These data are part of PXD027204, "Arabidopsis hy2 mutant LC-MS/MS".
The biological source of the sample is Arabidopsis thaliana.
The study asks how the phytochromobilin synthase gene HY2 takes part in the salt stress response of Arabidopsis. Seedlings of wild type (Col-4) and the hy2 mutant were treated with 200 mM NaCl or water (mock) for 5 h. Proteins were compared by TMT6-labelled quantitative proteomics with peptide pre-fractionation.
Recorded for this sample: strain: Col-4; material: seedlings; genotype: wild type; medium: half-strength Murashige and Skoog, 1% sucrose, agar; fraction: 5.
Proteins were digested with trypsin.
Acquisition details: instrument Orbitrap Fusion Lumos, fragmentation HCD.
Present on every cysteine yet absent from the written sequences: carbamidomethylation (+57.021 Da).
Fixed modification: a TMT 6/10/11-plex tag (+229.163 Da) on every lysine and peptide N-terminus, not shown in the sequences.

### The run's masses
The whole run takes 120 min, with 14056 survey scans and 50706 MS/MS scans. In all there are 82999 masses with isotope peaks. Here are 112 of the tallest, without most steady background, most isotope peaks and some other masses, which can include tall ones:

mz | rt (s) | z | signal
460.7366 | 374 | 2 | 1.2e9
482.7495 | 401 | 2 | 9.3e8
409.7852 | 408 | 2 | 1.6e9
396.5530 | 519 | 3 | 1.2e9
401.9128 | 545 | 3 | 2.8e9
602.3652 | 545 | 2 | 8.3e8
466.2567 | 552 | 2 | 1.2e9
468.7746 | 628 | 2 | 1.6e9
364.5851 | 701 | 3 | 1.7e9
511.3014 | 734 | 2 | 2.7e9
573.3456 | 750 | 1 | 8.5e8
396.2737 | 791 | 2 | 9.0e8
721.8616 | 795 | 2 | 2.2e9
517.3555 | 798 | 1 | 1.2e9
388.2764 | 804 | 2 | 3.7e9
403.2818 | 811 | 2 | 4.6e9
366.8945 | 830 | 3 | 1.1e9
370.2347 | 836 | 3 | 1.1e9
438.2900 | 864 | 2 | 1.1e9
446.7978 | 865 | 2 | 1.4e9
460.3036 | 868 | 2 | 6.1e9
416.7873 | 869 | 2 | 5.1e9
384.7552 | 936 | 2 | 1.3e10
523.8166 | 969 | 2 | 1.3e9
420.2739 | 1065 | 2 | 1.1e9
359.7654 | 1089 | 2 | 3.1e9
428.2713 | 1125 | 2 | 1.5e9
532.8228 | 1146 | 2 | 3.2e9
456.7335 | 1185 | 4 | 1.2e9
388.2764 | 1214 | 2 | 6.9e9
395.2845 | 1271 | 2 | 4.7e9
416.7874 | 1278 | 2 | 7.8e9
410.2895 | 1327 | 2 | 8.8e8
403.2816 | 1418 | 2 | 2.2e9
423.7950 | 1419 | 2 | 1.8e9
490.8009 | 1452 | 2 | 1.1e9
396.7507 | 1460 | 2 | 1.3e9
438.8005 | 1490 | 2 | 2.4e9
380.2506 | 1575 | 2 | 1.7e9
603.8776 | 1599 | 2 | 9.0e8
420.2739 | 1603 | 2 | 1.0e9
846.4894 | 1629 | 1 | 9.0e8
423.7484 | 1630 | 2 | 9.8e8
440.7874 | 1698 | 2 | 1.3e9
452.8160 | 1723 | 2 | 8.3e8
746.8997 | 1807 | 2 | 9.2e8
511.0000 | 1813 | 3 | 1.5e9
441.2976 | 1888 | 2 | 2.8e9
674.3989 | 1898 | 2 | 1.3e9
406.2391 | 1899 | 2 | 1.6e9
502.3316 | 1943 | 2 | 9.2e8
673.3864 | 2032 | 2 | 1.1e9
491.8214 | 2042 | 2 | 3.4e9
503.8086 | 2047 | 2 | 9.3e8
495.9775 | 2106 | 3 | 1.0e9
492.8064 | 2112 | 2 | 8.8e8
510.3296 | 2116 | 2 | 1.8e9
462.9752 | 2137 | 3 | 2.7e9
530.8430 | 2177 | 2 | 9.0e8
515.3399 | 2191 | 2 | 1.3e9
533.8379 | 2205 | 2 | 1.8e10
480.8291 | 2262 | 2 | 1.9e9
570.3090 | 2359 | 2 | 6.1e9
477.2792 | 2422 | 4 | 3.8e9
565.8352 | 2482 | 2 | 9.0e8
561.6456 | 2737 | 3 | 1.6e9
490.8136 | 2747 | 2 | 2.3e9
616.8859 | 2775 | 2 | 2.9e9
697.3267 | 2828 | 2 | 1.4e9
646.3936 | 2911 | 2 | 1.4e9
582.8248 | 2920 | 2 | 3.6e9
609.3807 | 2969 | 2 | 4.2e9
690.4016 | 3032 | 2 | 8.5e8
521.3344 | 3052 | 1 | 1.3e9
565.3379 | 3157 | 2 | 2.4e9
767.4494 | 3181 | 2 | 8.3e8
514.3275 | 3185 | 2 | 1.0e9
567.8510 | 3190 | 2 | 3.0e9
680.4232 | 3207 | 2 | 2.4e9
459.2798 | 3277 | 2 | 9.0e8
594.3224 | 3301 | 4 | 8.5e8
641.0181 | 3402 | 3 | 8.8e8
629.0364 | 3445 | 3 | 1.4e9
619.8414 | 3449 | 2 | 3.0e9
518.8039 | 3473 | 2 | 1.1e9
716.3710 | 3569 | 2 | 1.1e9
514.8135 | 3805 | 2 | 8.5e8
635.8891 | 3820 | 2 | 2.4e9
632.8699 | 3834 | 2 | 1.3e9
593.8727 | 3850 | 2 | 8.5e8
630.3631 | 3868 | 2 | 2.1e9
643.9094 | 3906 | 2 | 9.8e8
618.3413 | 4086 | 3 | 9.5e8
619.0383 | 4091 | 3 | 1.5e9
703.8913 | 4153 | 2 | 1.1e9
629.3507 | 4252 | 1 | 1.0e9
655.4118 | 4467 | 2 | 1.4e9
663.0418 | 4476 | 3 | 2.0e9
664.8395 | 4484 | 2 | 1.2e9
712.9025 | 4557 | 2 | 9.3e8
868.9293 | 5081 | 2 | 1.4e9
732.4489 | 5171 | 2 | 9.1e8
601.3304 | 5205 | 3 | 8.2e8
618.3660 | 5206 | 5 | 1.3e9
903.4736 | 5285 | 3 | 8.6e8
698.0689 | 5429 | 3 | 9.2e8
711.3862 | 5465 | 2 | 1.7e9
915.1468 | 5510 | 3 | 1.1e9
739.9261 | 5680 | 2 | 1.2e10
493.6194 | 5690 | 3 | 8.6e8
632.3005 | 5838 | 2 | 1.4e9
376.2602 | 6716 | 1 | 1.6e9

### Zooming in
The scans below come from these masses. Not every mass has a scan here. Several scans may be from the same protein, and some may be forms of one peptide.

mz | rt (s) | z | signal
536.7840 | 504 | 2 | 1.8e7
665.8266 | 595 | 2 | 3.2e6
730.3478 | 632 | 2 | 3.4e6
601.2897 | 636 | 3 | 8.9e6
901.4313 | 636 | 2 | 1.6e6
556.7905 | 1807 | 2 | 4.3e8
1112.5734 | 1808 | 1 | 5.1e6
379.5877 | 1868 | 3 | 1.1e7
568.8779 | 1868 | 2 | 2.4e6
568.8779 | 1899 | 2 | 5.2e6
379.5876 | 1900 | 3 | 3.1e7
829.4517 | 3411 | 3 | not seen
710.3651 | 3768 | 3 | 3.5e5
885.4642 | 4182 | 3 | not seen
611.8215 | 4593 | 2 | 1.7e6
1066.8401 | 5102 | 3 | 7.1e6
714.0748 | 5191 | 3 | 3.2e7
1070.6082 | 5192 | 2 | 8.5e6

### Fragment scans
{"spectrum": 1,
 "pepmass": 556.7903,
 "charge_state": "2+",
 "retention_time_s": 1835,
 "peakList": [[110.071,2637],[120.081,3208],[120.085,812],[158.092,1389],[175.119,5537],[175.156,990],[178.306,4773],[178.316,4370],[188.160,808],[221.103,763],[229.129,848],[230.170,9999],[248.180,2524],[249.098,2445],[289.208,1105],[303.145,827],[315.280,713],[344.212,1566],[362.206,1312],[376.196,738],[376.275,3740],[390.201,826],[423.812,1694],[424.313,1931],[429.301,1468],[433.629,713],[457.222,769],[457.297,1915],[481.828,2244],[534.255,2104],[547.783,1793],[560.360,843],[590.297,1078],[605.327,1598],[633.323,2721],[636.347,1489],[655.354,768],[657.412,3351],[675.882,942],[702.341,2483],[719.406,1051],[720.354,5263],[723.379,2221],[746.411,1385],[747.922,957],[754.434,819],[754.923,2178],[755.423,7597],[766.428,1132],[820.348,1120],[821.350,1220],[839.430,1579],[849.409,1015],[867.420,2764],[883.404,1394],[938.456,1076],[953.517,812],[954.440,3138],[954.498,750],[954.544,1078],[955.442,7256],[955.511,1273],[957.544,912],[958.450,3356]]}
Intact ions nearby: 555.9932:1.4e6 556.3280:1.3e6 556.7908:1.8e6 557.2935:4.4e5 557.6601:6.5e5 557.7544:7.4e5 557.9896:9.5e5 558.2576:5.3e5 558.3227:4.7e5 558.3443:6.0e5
Peak assignments: 120.081 (F immonium) | 158.092 (y1-NH3) | 175.119 (y1) | 229.129 (y2-NH3) | 230.170 (cleaved tag) | 362.206 (a1) | 376.196 (y3-NH3) | 390.201 (b1) | 534.255 (b3) | 547.783 (p-H2O^2+) | 605.327 (a4) | 633.323 (b4) | 636.347 (y6) | 702.341 (b5-H2O) | 720.354 (b5) | 723.379 (y7) | 839.430 (a6) | 849.409 (b6-H2O) | 867.420 (b6) | 938.456 (b7)
Plausible peptides:
- CSGVSFAR (confidence 99%)

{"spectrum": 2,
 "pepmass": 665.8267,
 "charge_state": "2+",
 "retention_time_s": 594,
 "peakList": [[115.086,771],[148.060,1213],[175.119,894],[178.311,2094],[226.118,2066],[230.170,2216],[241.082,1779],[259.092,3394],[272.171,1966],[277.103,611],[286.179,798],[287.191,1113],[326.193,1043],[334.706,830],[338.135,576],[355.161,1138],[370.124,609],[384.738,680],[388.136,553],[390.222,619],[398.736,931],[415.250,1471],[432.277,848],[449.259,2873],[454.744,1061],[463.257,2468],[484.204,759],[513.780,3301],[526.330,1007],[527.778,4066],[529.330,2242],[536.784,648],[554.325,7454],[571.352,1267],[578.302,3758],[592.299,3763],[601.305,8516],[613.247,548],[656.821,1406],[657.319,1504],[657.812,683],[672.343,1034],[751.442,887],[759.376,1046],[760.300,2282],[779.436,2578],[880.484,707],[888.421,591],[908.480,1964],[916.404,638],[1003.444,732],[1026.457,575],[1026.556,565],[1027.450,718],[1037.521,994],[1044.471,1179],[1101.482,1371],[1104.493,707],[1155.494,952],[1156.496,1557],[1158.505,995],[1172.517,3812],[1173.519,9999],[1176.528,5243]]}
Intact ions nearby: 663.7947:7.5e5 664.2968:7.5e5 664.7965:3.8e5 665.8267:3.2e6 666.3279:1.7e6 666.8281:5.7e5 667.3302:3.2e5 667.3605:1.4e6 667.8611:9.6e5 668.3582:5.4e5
Peak assignments: 148.060 (y1) | 230.170 (cleaved tag) | 259.092 (y2-H2O) | 277.103 (y2) | 287.191 (b1) | 326.193 (b4-NH3^2+) | 334.706 (b4^2+) | 355.161 (int(PQE)) | 388.136 (y3-H2O) | 390.222 (b5-NH3^2+) | 398.736 (b5^2+) | 415.250 (b2) | 454.744 (b6-NH3^2+) | 463.257 (b6^2+) | 484.204 (int(PQEE)) | 527.778 (b7^2+) | 554.325 (b3-NH3) | 571.352 (b3) | 592.299 (b8^2+) | 613.247 (int(PQEEE)) | 656.821 (p-H2O^2+) | 657.319 (p-NH3^2+) | 760.300 (y6) | 779.436 (b5-NH3) | 908.480 (b6-NH3) | 916.404 (y7) | 1026.457 (y8-H2O) | 1037.521 (b7-NH3)
Plausible peptides:
- GQRPQEEEE (confidence 99%)

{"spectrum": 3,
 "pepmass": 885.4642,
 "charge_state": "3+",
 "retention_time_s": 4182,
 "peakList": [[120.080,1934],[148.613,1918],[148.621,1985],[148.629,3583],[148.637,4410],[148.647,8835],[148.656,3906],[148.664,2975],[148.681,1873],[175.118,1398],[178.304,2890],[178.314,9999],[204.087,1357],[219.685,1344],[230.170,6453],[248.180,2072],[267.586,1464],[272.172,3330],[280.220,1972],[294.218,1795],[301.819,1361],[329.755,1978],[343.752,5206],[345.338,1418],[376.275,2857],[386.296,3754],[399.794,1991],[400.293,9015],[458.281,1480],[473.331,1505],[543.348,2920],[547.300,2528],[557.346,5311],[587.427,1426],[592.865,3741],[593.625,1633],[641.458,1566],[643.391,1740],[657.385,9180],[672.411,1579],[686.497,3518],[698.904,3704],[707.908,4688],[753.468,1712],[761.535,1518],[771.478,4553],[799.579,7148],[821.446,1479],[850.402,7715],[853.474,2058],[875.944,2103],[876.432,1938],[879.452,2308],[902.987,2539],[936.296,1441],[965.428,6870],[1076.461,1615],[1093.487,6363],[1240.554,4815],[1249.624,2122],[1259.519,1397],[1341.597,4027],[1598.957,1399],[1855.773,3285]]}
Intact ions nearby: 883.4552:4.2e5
Peak assignments: 120.080 (F immonium) | 175.118 (y1) | 230.170 (cleaved tag) | 272.172 (y2) | 294.218 (b1^2+) | 343.752 (b2^2+) | 400.293 (b3^2+) | 547.300 (y4) | 557.346 (b6^2+) | 587.427 (b1) | 592.865 (b7^2+) | 657.385 (b8^2+) | 686.497 (b2) | 698.904 (b9-H2O^2+) | 707.908 (b9^2+) | 799.579 (b3) | 850.402 (y7) | 879.452 (p-H2O^3+) | 902.987 (b12^2+) | 965.428 (y8) | 1076.461 (y9-NH3) | 1093.487 (y9) | 1240.554 (y10) | 1341.597 (y11) | 1855.773 (y16)
Plausible peptides:
- KVIPGCAETFQDSSEFQPR (confidence 99%)

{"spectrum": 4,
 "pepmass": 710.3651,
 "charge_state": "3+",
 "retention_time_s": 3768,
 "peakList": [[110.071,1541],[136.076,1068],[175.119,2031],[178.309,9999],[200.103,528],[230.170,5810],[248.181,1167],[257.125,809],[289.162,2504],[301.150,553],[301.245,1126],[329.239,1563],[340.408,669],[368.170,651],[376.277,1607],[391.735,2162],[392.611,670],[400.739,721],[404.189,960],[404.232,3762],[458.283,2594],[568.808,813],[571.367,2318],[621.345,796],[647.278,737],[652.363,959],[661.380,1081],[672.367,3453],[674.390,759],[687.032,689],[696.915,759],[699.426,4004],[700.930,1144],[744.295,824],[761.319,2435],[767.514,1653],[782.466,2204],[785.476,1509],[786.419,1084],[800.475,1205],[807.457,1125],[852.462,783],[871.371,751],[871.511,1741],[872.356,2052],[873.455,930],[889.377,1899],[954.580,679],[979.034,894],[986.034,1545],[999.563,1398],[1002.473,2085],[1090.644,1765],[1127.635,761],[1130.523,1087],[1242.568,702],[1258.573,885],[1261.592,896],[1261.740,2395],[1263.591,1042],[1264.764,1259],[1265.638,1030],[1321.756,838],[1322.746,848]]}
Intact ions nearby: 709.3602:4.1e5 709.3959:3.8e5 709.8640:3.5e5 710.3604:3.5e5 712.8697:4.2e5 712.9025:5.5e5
Peak assignments: 175.119 (y1) | 230.170 (cleaved tag) | 289.162 (y2) | 301.150 (int(QTA)) | 404.189 (y3) | 458.283 (b2) | 571.367 (b3) | 647.278 (y5) | 699.426 (b4) | 744.295 (y6-NH3) | 761.319 (y6) | 782.466 (b5-H2O) | 800.475 (b5) | 871.371 (y7-H2O) | 871.511 (b6) | 872.356 (y7-NH3) | 889.377 (y7) | 999.563 (b7) | 1127.635 (b8) | 1130.523 (y9) | 1258.573 (y10)
Plausible peptides:
- IDLQTAQQLQNQDDNR (confidence 99%)

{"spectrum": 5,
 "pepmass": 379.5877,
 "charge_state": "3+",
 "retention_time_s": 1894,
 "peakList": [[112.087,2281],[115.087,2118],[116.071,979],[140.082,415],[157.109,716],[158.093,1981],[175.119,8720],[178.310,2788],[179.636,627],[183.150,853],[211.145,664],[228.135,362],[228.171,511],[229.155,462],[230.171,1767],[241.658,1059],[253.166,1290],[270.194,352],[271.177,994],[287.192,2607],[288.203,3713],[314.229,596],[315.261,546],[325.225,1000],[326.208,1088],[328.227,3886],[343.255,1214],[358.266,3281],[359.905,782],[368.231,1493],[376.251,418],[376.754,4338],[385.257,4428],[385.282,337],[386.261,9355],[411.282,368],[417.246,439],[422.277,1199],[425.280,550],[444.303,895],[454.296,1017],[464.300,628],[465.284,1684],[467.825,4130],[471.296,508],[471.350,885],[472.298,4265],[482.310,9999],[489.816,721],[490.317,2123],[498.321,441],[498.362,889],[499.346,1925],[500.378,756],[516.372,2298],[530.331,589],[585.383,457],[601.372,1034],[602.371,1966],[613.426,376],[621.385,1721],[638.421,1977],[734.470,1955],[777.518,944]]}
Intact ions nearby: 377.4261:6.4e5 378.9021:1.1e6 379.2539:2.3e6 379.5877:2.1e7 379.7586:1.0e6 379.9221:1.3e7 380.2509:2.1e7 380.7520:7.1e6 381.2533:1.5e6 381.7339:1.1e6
Peak assignments: 112.087 (R-NH3 immonium) | 157.109 (y1-H2O) | 158.093 (y1-NH3) | 175.119 (y1) | 183.150 (int(PL-CO)) | 211.145 (int(PL)) | 230.171 (cleaved tag) | 241.658 (y4^2+) | 270.194 (y2-H2O) | 271.177 (y2-NH3) | 287.192 (b1) | 288.203 (y2) | 328.227 (b4^2+) | 358.266 (a2) | 368.231 (y3-NH3) | 376.251 (y6^2+) | 376.754 (b5^2+) | 385.257 (y3) | 386.261 (b2) | 425.280 (b6^2+) | 464.300 (y4-H2O) | 465.284 (y4-NH3) | 471.350 (a3) | 482.310 (y4) | 499.346 (b3) | 621.385 (y5-NH3) | 734.470 (y6-NH3)
Plausible peptides:
- GVIRPPLR (confidence 99%)

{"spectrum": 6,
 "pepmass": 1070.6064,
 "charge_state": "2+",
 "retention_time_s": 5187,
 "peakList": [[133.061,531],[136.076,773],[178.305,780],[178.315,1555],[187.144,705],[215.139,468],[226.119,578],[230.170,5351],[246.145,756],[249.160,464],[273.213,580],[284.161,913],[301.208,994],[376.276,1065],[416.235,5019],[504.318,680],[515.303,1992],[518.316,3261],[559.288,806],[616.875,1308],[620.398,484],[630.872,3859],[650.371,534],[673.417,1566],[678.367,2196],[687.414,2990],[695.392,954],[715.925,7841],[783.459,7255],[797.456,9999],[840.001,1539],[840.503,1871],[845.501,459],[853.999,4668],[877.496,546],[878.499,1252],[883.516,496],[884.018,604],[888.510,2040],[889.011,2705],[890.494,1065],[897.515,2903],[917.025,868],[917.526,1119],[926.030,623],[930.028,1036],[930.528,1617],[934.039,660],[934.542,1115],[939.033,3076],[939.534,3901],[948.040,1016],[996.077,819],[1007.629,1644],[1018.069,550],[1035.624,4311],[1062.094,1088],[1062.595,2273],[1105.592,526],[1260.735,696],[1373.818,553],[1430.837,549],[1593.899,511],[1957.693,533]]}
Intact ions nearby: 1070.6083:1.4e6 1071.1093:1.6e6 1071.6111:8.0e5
Peak assignments: 133.061 (y1) | 136.076 (Y immonium) | 187.144 (int(TL-CO)) | 215.139 (int(TL)) | 226.119 (int(PQ)) | 230.170 (cleaved tag) | 246.145 (y2) | 273.213 (a1) | 301.208 (b1) | 416.235 (b2) | 515.303 (b3) | 559.288 (int(PQLGY)) | 620.398 (int(VYK)) | 630.872 (b7^2+) | 650.371 (a4) | 678.367 (b4) | 687.414 (b8^2+) | 715.925 (b9^2+) | 797.456 (b10^2+) | 853.999 (b11^2+) | 888.510 (b12-H2O^2+) | 889.011 (b12-H2O^2+ 13C) | 897.515 (b12^2+) | 939.033 (b13-H2O^2+) | 939.534 (b13-NH3^2+) | 948.040 (b13^2+) | 996.077 (b14-NH3^2+) | 1007.629 (a5) | 1035.624 (b5) | 1062.094 (p-NH3^2+) | 1062.595 (p-NH3^2+ 13C) | 1105.592 (y10) | 1260.735 (b7) | 1373.818 (b8) | 1430.837 (b9) | 1593.899 (b10)
Plausible peptides:
- ADVYKPQLGYISTLN (confidence 99%)

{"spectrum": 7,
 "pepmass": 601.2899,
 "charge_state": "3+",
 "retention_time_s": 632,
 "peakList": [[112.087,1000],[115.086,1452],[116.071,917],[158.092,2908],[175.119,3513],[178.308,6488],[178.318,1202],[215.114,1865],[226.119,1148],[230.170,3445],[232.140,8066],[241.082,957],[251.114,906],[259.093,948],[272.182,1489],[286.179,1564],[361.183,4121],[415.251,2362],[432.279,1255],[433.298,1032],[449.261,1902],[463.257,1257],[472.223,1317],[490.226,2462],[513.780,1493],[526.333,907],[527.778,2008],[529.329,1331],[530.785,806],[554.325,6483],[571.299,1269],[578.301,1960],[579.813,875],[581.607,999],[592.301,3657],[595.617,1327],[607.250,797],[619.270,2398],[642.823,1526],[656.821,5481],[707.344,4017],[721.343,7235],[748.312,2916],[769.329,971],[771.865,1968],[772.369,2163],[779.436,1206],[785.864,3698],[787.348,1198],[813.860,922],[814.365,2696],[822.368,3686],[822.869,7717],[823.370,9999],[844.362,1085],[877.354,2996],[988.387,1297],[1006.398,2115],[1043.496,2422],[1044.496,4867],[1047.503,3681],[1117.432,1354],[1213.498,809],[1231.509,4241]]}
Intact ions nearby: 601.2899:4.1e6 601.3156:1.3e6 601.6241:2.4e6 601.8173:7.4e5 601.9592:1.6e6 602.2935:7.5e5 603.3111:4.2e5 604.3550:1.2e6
Compared with scan 2, the neutral mass is about 471.21 Da heavier. Shared peaks include scan 2's b2, b6^2+, b7^2+ and b8^2+. Shifted by that mass: that scan's y1 to 619.270 (y5 here), y2 to 748.312 (y6 here), y6 to 1231.509 (y10 here).
Peak assignments: 112.087 (R-NH3 immonium) | 158.092 (y1-NH3) | 175.119 (y1) | 215.114 (y2-NH3) | 226.119 (int(PQ)) | 230.170 (cleaved tag) | 232.140 (y2) | 241.082 (int(EE-H2O)) | 259.093 (int(EE)) | 286.179 (b3^2+) | 361.183 (y3) | 415.251 (b2) | 463.257 (b6^2+) | 490.226 (y4) | 527.778 (b7^2+) | 554.325 (b3-NH3) | 592.301 (b8^2+) | 595.617 (p-NH3^3+) | 607.250 (y10-H2O^2+) | 619.270 (y5) | 656.821 (b9^2+) | 721.343 (b10^2+) | 748.312 (y6) | 779.436 (b5-NH3) | 785.864 (b11^2+) | 877.354 (y7) | 988.387 (y8-H2O) | 1006.398 (y8) | 1117.432 (y9-NH3) | 1213.498 (y10-H2O) | 1231.509 (y10)
Plausible peptides:
- GQRPQEEEEEEGR (confidence 99%)

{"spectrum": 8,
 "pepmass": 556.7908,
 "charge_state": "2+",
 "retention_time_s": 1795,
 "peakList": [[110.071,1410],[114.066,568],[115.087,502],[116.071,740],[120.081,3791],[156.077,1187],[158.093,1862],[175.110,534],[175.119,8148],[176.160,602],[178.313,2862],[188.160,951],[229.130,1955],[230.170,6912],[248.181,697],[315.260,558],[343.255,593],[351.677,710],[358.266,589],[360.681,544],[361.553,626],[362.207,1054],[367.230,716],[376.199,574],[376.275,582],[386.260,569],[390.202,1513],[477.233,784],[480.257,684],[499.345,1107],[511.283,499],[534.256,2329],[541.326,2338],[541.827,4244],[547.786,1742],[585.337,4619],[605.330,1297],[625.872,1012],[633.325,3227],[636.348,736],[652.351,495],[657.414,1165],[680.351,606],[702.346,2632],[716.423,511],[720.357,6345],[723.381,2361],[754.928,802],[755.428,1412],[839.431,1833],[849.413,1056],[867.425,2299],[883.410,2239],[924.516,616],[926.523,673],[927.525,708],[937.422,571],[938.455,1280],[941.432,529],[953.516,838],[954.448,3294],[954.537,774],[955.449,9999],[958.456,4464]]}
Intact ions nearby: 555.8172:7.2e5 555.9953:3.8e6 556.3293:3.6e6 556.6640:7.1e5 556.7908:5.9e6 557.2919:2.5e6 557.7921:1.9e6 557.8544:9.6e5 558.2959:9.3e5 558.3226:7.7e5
Same precursor as scan 1. Recurring here: scan 1's b3, b4, b5, b6, b7, y1, y6 and y7.
Peak assignments: 120.081 (F immonium) | 158.093 (y1-NH3) | 175.119 (y1) | 229.130 (y2-NH3) | 230.170 (cleaved tag) | 362.207 (a1) | 376.199 (y3-NH3) | 390.202 (b1) | 477.233 (b2) | 480.257 (y4) | 534.256 (b3) | 547.786 (p-H2O^2+) | 605.330 (a4) | 633.325 (b4) | 636.348 (y6) | 702.346 (b5-H2O) | 720.357 (b5) | 723.381 (y7) | 839.431 (a6) | 849.413 (b6-H2O) | 867.425 (b6) | 938.455 (b7)
Plausible peptides:
- CSGVSFAR (confidence 99%)

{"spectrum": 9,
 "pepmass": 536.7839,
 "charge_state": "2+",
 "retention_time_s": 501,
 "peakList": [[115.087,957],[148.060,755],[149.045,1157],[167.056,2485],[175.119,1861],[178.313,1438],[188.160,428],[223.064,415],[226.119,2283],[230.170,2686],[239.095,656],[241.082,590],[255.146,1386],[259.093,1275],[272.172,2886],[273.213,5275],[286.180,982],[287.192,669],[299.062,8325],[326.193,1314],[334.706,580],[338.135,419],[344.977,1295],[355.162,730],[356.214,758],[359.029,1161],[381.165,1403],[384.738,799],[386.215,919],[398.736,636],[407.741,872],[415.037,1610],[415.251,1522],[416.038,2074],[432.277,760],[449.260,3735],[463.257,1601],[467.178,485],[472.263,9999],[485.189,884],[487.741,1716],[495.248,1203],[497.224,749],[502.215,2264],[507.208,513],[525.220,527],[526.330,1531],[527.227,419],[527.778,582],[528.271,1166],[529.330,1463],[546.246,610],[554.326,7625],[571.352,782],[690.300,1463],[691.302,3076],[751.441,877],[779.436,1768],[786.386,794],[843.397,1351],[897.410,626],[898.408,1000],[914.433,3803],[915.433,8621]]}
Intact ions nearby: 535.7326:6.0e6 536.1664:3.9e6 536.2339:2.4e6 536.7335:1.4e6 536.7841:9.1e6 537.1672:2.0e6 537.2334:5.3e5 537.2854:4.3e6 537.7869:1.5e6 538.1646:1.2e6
Relative to scan 2, this peptide measures about 258.09 Da lighter. The peaks in common include scan 2's b1, b2, b3, b4^2+, b5^2+, b6^2+ and y1. Shifted by that mass: that scan's y6 to 502.215 (y4 here).
Peak assignments: 148.060 (y1) | 230.170 (cleaved tag) | 259.093 (y2-H2O) | 287.192 (b1) | 326.193 (b4-NH3^2+) | 334.706 (b4^2+) | 355.162 (int(PQE)) | 398.736 (b5^2+) | 415.251 (b2) | 463.257 (b6^2+) | 485.189 (y4-NH3) | 502.215 (y4) | 527.778 (p-H2O^2+) | 528.271 (p-NH3^2+) | 554.326 (b3-NH3) | 571.352 (b3) | 779.436 (b5-NH3)
Plausible peptides:
- GQRPQEE (confidence 98%)

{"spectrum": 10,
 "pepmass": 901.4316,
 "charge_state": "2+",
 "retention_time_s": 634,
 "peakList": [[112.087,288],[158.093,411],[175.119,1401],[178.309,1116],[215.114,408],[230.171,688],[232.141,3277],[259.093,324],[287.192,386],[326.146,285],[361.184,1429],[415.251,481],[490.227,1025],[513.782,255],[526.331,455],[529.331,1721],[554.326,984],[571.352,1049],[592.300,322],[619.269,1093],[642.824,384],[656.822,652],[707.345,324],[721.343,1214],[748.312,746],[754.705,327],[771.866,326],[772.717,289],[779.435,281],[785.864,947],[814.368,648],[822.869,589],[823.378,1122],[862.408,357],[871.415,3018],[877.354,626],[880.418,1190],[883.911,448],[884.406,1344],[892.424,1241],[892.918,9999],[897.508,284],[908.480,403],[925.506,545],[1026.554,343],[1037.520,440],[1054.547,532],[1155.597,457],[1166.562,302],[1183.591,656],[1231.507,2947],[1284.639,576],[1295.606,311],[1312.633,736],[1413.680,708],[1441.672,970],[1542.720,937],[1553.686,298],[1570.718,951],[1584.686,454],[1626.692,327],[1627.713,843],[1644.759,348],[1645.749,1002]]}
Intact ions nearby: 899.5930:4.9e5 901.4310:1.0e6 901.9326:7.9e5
The same neutral mass as scan 7, at another charge and at about the same time. The peaks in common include scan 7's y1, y2, y3, y4, y5, y6, y7 and y10.
Peak assignments: 112.087 (R-NH3 immonium) | 158.093 (y1-NH3) | 175.119 (y1) | 215.114 (y2-NH3) | 230.171 (cleaved tag) | 232.141 (y2) | 259.093 (int(EE)) | 287.192 (b1) | 361.184 (y3) | 415.251 (b2) | 490.227 (y4) | 554.326 (b3-NH3) | 571.352 (b3) | 592.300 (b8^2+) | 619.269 (y5) | 656.822 (b9^2+) | 721.343 (b10^2+) | 748.312 (y6) | 779.435 (b5-NH3) | 785.864 (b11^2+) | 814.368 (b12^2+) | 877.354 (y7) | 892.424 (p-H2O^2+) | 892.918 (p-NH3^2+) | 897.508 (a6) | 908.480 (b6-NH3) | 925.506 (b6) | 1026.554 (a7) | 1037.520 (b7-NH3) | 1054.547 (b7) | 1155.597 (a8) | 1166.562 (b8-NH3) | 1183.591 (b8) | 1231.507 (y10) | 1284.639 (a9) | 1295.606 (b9-NH3) | 1312.633 (b9) | 1413.680 (a10) | 1441.672 (b10) | 1542.720 (a11) | 1553.686 (b11-NH3) | 1570.718 (b11)
Plausible peptides:
- GQRPQEEEEEEGR (confidence 99%)

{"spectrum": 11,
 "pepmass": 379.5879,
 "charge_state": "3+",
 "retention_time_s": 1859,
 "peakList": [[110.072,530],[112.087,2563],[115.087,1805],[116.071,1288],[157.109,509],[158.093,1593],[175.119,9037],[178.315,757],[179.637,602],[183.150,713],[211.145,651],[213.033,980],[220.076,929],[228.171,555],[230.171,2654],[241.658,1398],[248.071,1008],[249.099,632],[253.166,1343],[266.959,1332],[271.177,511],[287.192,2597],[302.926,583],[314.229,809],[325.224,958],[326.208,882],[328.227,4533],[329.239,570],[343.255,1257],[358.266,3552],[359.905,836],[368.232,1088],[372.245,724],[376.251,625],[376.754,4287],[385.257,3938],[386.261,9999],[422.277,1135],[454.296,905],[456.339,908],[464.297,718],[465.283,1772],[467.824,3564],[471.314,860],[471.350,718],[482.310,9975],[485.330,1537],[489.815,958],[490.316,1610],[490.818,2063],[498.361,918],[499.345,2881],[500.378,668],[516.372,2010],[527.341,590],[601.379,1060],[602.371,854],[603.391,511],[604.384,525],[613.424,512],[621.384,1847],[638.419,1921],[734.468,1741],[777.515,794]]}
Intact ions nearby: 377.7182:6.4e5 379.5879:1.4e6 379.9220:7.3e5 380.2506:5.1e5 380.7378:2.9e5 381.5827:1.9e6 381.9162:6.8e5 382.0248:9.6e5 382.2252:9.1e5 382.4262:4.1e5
Same precursor as scan 5. Recurring here: scan 5's b3, b4^2+, b5^2+, y1, y3, y4, y4^2+ and y6^2+.
Peak assignments: 112.087 (R-NH3 immonium) | 157.109 (y1-H2O) | 158.093 (y1-NH3) | 175.119 (y1) | 183.150 (int(PL-CO)) | 211.145 (int(PL)) | 230.171 (cleaved tag) | 241.658 (y4^2+) | 271.177 (y2-NH3) | 287.192 (b1) | 328.227 (b4^2+) | 358.266 (a2) | 368.232 (y3-NH3) | 376.251 (y6^2+) | 376.754 (b5^2+) | 385.257 (y3) | 386.261 (b2) | 464.297 (y4-H2O) | 465.283 (y4-NH3) | 471.350 (a3) | 482.310 (y4) | 499.345 (b3) | 621.384 (y5-NH3) | 734.468 (y6-NH3)
Plausible peptides:
- GVIRPPLR (confidence 99%)

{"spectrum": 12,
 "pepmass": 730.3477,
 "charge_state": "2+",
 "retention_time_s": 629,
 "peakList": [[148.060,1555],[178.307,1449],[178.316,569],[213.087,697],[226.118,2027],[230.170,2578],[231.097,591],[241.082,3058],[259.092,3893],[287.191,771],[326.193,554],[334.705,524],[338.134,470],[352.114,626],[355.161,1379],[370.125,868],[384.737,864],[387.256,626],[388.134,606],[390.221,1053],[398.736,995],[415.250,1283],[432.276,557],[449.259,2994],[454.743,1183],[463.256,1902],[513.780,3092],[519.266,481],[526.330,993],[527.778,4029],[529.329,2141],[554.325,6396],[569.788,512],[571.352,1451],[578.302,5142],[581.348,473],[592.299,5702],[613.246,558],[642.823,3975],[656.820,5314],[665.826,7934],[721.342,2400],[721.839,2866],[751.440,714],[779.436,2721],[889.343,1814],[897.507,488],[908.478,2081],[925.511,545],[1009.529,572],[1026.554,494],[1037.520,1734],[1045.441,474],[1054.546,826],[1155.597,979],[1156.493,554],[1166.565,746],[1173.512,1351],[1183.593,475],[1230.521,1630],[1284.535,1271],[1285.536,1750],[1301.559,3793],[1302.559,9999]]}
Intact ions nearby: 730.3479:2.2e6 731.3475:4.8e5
Relative to scan 2, the neutral mass is about 129.04 Da heavier. The peaks in common include scan 2's b1, b2, b3, b5^2+, b6^2+, b7^2+, b8^2+ and y1. Moved by the same mass: that scan's y6 to 889.343 (y7 here), y7 to 1045.441 (y8 here).
Peak assignments: 148.060 (y1) | 226.118 (int(PQ)) | 230.170 (cleaved tag) | 259.092 (y2-H2O) | 287.191 (b1) | 355.161 (int(PQE)) | 387.256 (a2) | 388.134 (y3-H2O) | 390.221 (b5-NH3^2+) | 398.736 (b5^2+) | 415.250 (b2) | 454.743 (b6-NH3^2+) | 463.256 (b6^2+) | 519.266 (b7-NH3^2+) | 527.778 (b7^2+) | 554.325 (b3-NH3) | 571.352 (b3) | 592.299 (b8^2+) | 613.246 (int(PQEEE)) | 656.820 (b9^2+) | 721.342 (p-H2O^2+) | 721.839 (p-NH3^2+) | 779.436 (b5-NH3) | 889.343 (y7) | 897.507 (a6) | 908.478 (b6-NH3) | 925.511 (b6) | 1026.554 (a7) | 1037.520 (b7-NH3) | 1045.441 (y8) | 1054.546 (b7) | 1155.597 (a8) | 1166.565 (b8-NH3) | 1173.512 (y9) | 1183.593 (b8)
Plausible peptides:
- GQRPQEEEEE (confidence 99%)

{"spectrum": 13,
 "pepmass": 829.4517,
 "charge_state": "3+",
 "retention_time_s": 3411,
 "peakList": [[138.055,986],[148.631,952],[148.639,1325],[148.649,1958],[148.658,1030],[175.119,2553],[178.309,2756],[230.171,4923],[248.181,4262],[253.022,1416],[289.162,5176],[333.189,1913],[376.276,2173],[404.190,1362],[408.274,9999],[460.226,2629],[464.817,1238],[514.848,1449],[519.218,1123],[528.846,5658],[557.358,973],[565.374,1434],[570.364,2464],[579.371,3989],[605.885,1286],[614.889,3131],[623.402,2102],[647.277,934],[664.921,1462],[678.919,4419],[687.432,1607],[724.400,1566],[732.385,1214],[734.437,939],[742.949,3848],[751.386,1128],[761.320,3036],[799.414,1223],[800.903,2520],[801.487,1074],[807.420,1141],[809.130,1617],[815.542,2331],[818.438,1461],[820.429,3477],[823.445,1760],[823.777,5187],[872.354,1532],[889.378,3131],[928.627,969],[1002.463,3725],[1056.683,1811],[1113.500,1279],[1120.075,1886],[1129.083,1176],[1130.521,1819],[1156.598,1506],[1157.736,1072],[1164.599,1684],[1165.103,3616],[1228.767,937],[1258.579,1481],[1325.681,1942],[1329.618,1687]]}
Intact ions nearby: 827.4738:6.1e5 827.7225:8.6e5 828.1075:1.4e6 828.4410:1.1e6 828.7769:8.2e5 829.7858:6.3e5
Compared with scan 4, the neutral mass is about 357.26 Da heavier. The peaks in common include that scan's y1, y2, y3, y5, y6, y7, y9 and y10. Shifted by that mass: that scan's b2 to 815.542 (b3 here), b3 to 928.627 (b4 here), b4 to 1056.683 (b5 here), b5 to 1157.736 (b6 here), b6 to 1228.767 (b7 here).
Peak assignments: 175.119 (y1) | 230.171 (cleaved tag) | 289.162 (y2) | 404.190 (y3) | 408.274 (b3^2+) | 464.817 (b4^2+) | 519.218 (y4) | 528.846 (b5^2+) | 570.364 (b6-H2O^2+) | 579.371 (b6^2+) | 605.885 (b7-H2O^2+) | 614.889 (b7^2+) | 647.277 (y5) | 678.919 (b8^2+) | 734.437 (b9-NH3^2+) | 742.949 (b9^2+) | 761.320 (y6) | 815.542 (b3) | 823.445 (p-H2O^3+) | 823.777 (p-NH3^3+) | 872.354 (y7-NH3) | 889.378 (y7) | 928.627 (b4) | 1002.463 (y8) | 1056.683 (b5) | 1113.500 (y9-NH3) | 1130.521 (y9) | 1157.736 (b6) | 1228.767 (b7) | 1258.579 (y10) | 1329.618 (y11)
Plausible peptides:
- KIDLQTAQQLQNQDDNR (confidence 99%)

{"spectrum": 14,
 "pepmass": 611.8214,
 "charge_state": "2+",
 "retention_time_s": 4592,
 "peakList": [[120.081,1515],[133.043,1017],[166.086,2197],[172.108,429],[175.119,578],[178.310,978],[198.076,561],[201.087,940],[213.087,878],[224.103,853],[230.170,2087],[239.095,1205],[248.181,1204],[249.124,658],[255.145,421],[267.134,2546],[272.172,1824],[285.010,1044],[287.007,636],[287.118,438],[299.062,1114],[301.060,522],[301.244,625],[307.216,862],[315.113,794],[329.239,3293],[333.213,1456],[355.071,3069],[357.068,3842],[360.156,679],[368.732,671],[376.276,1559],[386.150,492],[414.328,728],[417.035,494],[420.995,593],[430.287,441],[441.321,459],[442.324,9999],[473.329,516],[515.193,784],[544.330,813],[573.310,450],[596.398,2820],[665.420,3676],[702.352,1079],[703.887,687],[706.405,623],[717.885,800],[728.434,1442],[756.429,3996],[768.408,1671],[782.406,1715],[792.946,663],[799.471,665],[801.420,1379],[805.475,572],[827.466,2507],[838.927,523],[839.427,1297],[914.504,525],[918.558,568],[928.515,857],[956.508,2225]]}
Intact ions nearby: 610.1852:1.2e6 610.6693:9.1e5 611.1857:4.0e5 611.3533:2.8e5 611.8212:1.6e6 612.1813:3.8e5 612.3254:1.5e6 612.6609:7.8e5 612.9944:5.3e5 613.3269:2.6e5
Peak assignments: 120.081 (F immonium) | 133.043 (C(cam) immonium) | 166.086 (y1) | 230.170 (cleaved tag) | 249.124 (y2-H2O) | 267.134 (y2) | 301.244 (a1) | 315.113 (int(PGC)) | 329.239 (b1) | 386.150 (int(PGCA)) | 414.328 (a2) | 442.324 (b2) | 515.193 (int(PGCAE)) | 596.398 (b4) | 728.434 (a5) | 756.429 (b5) | 799.471 (a6) | 827.466 (b6) | 928.515 (a7) | 956.508 (b7)
Plausible peptides:
- VIPGCAETF (confidence 99%)

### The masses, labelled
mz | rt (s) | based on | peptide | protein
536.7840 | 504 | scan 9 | GQRPQEE | CRA1
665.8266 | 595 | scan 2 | GQRPQEEEE | CRA1
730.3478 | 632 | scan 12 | GQRPQEEEEE | CRA1
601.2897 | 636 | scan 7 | GQRPQEEEEEEGR | CRA1
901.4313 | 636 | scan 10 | GQRPQEEEEEEGR | CRA1
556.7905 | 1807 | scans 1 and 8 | CSGVSFAR | CRA1
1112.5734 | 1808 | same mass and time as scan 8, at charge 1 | CSGVSFAR | CRA1
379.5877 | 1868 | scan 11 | GVIRPPLR | CRA1 (or a close relative)
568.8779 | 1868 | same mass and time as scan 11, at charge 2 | GVIRPPLR | CRA1 (or a close relative)
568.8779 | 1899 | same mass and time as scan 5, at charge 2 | GVIRPPLR | CRA1 (or a close relative)
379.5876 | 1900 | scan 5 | GVIRPPLR | CRA1 (or a close relative)
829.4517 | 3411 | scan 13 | KIDLQTAQQLQNQDDNR | CRA1
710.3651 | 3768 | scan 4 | IDLQTAQQLQNQDDNR | CRA1
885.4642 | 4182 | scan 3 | KVIPGCAETFQDSSEFQPR | CRA1
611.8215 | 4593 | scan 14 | VIPGCAETF | CRA1 (or a close relative)
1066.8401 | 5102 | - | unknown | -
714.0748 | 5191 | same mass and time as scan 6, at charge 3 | ADVYKPQLGYISTLN | CRA1
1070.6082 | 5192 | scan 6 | ADVYKPQLGYISTLN | CRA1

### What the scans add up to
- Scans 1, 2, 3, 4, 5, 6, 7, 8, 9, 10, 11, 12, 13 and 14: 11 peptides of 12S seed storage protein CRA1 (CRA1, P15455). These scans cover residues 69-76, 107-125, 229-245, 256-276 and 303-317 of its 472 residues. 2 of the peptides could also come from a close relative.